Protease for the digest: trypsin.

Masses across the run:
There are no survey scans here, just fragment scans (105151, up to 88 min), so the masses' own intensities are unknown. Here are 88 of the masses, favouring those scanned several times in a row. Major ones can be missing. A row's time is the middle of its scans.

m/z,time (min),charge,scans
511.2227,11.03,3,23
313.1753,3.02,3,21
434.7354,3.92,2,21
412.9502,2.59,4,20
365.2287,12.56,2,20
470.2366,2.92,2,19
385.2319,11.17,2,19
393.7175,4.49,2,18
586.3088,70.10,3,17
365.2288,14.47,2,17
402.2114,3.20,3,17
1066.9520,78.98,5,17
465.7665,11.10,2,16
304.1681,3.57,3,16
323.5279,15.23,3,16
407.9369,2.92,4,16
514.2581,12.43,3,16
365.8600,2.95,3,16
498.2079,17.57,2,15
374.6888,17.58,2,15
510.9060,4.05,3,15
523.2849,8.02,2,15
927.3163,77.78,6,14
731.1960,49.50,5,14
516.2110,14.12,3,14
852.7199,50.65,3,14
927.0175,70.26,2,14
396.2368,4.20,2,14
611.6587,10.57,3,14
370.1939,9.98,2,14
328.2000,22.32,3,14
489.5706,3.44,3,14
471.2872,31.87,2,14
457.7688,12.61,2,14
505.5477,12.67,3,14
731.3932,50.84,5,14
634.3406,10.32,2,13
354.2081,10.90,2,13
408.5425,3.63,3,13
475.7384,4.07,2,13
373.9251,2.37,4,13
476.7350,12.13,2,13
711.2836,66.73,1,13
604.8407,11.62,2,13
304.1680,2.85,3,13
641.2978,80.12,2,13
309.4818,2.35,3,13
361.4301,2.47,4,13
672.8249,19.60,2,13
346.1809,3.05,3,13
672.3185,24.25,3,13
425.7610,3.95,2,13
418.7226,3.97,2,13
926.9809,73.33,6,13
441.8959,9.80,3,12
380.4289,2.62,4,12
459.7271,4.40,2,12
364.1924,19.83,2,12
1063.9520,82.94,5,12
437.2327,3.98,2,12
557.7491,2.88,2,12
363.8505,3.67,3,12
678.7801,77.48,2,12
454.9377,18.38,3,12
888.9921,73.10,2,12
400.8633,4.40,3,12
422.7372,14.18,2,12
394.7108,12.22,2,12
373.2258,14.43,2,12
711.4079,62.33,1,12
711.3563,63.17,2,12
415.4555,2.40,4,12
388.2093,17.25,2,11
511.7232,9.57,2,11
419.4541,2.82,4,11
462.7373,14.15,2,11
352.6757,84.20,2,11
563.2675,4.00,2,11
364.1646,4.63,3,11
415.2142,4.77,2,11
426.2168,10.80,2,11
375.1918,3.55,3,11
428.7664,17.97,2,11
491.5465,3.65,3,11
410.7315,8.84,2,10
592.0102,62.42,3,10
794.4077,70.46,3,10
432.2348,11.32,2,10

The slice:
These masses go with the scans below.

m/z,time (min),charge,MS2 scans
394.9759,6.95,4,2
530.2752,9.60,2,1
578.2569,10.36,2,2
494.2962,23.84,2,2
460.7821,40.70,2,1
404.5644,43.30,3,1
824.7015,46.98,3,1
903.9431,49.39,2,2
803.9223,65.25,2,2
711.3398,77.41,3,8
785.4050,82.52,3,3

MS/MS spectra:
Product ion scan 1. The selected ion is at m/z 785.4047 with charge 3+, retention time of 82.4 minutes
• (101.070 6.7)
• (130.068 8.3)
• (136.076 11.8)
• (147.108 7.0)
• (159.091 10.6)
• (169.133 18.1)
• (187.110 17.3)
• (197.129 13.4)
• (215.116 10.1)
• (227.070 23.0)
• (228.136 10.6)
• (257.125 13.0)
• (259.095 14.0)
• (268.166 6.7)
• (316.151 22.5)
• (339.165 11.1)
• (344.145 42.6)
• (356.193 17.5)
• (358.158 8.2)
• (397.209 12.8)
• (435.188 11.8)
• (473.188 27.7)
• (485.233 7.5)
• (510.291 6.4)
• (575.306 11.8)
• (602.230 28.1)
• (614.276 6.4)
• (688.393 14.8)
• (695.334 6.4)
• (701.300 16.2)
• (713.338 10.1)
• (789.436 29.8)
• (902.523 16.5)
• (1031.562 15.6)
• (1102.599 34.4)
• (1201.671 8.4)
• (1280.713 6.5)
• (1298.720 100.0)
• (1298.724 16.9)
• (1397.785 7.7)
ID: [+42.0106]-SDVEEVQQVPVAELTIEDALK
Estimated confidence: 99%
Peak annotations: y12 1298.720, b3 344.145, y10 1102.599, y7 789.436, b5 602.230, b4 473.188, a3 316.151, int(VP-CO) 169.133, int(VQQ) 356.193, y8 902.523, b6 701.300, y9 1031.562, y6 688.393, int(EE) 259.095, int(VP) 197.129, int(QQ) 257.125, int(PVAE) 397.209, y5 575.306, int(VQ) 228.136, y11 1201.671, int(VEE) 358.158, y13 1397.785, int(EVQQ) 485.233, int(PVA) 268.166, imm Q 101.070, y12-H2O 1280.713, int(PVAEL) 510.291

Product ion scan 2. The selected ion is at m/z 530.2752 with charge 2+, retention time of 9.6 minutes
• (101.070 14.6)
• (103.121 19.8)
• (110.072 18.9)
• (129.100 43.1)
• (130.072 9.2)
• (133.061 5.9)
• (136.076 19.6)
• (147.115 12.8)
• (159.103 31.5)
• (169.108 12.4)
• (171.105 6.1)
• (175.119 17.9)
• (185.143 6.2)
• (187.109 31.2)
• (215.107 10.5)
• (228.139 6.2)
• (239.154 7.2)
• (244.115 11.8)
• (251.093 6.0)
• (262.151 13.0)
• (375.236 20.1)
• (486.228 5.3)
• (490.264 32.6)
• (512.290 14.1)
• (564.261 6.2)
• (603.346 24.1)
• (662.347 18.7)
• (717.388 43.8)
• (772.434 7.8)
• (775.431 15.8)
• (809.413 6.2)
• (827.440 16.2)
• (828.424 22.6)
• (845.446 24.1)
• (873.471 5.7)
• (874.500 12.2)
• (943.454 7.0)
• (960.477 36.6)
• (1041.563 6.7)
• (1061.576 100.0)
ID: VDQNLDISR
Estimated confidence: 99%
Peak annotations: y6 717.388, y8 960.477, y4 490.264, a2 187.109, y5 603.346, y7 845.446, y7-NH3 828.424, y3 375.236, y1 175.119, y7-H2O 827.440, imm Q 101.070, y2 262.151, b2 215.107, y8-NH3 943.454

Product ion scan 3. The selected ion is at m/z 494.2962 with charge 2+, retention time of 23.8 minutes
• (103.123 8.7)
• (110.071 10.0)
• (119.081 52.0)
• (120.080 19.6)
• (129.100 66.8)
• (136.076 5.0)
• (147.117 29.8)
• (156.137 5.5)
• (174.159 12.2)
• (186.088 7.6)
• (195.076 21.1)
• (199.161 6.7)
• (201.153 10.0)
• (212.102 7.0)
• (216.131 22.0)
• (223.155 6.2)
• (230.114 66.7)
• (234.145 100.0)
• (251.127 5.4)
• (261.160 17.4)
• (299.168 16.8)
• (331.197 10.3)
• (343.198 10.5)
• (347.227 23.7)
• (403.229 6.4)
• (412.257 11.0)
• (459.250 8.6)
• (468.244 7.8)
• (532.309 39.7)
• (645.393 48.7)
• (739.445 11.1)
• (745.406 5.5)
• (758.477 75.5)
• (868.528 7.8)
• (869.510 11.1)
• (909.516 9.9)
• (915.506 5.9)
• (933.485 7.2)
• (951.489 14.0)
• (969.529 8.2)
ID: TQLLGQLSK
Estimated confidence: 99%
Peak annotations: y2 234.145, y7 758.477, b2 230.114, y6 645.393, y5 532.309, y3 347.227, y8-NH3 869.510, int(QLLG) 412.257, b3 343.198, y8-H2O 868.528, int(GQ) 186.088, b2-H2O 212.102

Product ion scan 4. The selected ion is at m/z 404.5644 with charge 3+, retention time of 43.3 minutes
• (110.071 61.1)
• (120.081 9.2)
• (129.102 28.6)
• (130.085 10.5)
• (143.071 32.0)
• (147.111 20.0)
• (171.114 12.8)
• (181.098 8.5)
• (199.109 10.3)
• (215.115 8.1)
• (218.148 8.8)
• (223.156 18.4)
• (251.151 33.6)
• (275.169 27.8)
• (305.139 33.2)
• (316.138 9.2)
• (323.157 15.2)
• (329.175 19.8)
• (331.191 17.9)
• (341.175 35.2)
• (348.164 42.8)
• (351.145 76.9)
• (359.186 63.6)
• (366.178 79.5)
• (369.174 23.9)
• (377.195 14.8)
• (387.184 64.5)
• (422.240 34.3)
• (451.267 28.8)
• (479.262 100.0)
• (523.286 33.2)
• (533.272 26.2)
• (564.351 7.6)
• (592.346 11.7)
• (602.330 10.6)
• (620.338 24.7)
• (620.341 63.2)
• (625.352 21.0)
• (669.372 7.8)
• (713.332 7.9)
ID: HLDLLPTFGAK
Estimated confidence: 99%
Peak annotations: b4 479.262, b3 366.178, y6 620.341, imm H 110.071, b3-H2O 348.164, y4 422.240, b2 251.151, y5 523.286, a4 451.267, y1-H2O 129.102, y3 275.169, y1 147.111, a2 223.156, int(PT-CO) 171.114, b5 592.346, y6-H2O 602.330, y1-NH3 130.085, int(PT) 199.109, imm F 120.081, y2 218.148, int(PT-H2O) 181.098, a5 564.351

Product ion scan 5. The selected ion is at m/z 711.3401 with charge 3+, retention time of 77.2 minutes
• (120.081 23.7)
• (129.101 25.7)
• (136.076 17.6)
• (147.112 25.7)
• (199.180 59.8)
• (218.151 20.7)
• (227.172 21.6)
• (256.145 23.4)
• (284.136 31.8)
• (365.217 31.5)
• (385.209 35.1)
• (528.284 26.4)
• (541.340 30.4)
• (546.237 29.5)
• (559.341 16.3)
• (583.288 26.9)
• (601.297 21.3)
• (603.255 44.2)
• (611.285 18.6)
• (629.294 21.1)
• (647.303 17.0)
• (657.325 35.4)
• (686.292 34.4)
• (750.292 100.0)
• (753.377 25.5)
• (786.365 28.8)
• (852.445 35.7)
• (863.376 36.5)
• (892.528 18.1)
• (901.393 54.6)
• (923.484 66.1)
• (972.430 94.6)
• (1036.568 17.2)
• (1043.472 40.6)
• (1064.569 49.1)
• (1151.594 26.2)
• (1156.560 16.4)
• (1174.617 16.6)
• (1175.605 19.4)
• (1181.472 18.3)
ID: LLPWFDGM[+15.9949]LAADEEYFAK
Estimated confidence: 99%
Peak annotations: int(PWFDGM[+15.9949]) 750.292, y8 972.430, a2 199.180, y7 901.393, int(PWFDG) 603.255, y9 1043.472, y5 657.325, y3 365.217, int(PWFD) 546.237, y6 786.365, y4 528.284, y1-H2O 129.101, y1 147.112, imm F 120.081, b2 227.172, y2 218.151, imm Y 136.076, y10 1156.560
Likely co-fragmented peptide: LGVDIAVDSTGVFK [z=2] - b4 385.209, y7 753.377, y8 852.445, y9 923.484, y10 1036.568, y11 1151.594

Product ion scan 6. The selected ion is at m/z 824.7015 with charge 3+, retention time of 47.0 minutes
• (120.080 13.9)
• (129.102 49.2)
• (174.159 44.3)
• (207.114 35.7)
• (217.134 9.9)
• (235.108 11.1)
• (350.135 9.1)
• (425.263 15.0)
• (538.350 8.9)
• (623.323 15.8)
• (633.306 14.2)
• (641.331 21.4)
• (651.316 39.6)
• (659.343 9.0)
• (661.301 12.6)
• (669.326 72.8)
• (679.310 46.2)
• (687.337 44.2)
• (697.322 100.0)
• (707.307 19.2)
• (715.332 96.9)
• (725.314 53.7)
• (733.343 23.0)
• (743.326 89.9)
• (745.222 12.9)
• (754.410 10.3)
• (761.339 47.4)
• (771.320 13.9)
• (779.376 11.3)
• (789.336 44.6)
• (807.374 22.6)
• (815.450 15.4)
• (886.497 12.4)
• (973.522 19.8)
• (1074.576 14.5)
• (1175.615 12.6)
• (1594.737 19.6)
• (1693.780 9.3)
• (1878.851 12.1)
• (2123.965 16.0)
ID: SFDPFADTGDDETTSANYIHIR
Estimated confidence: 90%
Peak annotations: a2 207.114, y8 973.522, y6 815.450, y3 425.263, y9 1074.576, imm F 120.080, y10 1175.615, y7 886.497, y17 1878.851, b2 235.108, b3 350.135, y4 538.350

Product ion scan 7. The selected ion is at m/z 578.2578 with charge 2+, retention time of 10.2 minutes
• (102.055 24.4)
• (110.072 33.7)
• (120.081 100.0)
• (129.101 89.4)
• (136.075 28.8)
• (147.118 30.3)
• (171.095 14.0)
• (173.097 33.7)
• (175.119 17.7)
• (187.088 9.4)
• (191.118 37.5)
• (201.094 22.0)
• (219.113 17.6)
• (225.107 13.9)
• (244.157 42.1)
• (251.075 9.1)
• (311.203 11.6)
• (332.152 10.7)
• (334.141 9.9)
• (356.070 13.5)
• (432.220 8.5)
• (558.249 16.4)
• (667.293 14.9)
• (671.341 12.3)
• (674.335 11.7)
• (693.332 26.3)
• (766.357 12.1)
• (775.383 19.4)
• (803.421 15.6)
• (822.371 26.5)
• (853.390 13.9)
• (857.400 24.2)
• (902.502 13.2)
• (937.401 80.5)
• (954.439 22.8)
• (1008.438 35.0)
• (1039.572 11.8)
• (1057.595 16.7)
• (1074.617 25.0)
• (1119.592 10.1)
ID: FADENFQER
Estimated confidence: 99%
Peak annotations: imm F 120.081, y7 937.401, a2 191.118, y8 1008.438, y6 822.371, y5 693.332, imm E 102.055, y1 175.119, b2 219.113, b3 334.141, y3 432.220

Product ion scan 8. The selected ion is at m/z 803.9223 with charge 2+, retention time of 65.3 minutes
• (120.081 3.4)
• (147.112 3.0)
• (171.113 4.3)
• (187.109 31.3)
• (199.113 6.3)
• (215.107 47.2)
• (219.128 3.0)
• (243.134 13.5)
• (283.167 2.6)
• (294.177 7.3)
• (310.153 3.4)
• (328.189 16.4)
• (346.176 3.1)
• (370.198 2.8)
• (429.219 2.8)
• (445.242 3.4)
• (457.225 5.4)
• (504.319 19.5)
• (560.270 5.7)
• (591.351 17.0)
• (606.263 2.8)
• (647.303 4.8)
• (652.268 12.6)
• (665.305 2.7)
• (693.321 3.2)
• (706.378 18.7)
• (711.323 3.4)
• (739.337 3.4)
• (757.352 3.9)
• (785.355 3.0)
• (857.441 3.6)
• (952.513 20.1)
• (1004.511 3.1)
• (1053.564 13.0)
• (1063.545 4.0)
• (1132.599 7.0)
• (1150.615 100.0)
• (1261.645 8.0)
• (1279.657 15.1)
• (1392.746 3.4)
ID: DVIEPTFVDSPLFK
Estimated confidence: 99%
Peak annotations: y10 1150.615, b2 215.107, a2 187.109, y8 952.513, y4 504.319, y6 706.378, y5 591.351, b3 328.189, y11 1279.657, int(IE) 243.134, y9 1053.564, y11-H2O 1261.645, y2 294.177, y10-H2O 1132.599, int(PTFVD) 560.270, b4 457.225, int(PTFVDS) 647.303, imm F 120.081, int(PTFV) 445.242, y12 1392.746, int(PTF) 346.176, y1 147.112

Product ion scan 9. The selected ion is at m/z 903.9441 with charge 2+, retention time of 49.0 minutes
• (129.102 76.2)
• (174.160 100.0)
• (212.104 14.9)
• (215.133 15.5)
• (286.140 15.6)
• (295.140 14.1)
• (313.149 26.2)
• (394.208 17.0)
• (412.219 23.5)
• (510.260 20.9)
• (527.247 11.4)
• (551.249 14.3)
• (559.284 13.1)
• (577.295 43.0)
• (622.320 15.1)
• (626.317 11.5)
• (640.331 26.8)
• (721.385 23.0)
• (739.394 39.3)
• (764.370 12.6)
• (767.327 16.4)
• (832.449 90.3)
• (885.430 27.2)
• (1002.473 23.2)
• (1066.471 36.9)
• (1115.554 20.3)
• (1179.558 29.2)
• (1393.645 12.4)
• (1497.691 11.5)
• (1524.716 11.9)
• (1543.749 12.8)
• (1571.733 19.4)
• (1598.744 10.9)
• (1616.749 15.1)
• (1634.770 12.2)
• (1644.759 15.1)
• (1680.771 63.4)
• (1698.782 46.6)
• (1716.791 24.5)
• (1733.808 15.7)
ID: ELGLDVISDEAIEQM[+15.9949]K at M+1
Estimated confidence: 85%
Peak annotations: y1-H2O 129.102, y9 1066.471, y10 1179.558, y9-CH4SO 1002.473, b5-H2O 510.260, y10-CH4SO 1115.554, y4 551.249, y12 1393.645

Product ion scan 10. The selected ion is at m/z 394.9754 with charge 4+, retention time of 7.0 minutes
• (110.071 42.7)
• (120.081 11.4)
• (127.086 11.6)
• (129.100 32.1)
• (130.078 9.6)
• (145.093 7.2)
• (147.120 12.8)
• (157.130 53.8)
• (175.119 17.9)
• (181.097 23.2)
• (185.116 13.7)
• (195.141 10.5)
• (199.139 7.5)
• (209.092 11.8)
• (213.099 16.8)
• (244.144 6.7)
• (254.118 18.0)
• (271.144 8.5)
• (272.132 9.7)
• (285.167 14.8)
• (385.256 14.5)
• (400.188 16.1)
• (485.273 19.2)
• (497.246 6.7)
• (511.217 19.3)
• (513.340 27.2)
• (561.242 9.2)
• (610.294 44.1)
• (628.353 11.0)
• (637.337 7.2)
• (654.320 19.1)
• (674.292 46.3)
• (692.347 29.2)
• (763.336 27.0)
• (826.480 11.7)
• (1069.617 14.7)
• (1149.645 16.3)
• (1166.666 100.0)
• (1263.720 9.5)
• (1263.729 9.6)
ID: AIEPPSRPTDKPLR
Estimated confidence: 90%
Peak annotations: y10 1166.666, int(PSRPTD) 654.320, y1 175.119, y10-NH3 1149.645, y9 1069.617, y3 385.256, y7 826.480, y11 1263.720

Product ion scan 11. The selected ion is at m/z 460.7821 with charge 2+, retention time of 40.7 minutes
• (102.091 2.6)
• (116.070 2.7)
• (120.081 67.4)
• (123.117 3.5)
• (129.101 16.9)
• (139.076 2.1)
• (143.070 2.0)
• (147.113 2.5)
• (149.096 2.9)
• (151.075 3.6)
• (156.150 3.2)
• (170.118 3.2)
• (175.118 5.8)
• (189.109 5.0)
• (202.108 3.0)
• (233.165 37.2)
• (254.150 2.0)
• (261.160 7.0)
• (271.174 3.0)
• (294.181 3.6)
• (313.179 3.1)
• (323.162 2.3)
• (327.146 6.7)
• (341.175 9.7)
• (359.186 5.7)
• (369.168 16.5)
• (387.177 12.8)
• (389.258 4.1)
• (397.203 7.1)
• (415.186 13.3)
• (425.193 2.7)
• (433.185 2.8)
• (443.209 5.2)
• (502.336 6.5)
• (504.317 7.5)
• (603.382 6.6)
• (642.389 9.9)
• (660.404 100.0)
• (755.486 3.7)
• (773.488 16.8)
ID: FLGTLTLR
Estimated confidence: 98%
Peak annotations: y6 660.404, imm F 120.081, a2 233.165, y7 773.488, y6-H2O 642.389, b2 261.160, y5 603.382, y4 502.336, y1 175.118, y2-NH3 271.174

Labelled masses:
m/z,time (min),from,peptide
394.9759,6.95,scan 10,AIEPPSRPTDKPLR
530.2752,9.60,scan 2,VDQNLDISR
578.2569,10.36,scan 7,FADENFQER
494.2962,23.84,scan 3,TQLLGQLSK
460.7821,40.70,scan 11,FLGTLTLR
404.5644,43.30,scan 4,HLDLLPTFGAK
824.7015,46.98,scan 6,SFDPFADTGDDETTSANYIHIR
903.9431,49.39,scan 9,ELGLDVISDEAIEQM[+15.9949]K at M+1
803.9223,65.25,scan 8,DVIEPTFVDSPLFK
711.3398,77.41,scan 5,LLPWFDGM[+15.9949]LAADEEYFAK
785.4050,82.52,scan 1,[+42.0106]-SDVEEVQQVPVAELTIEDALK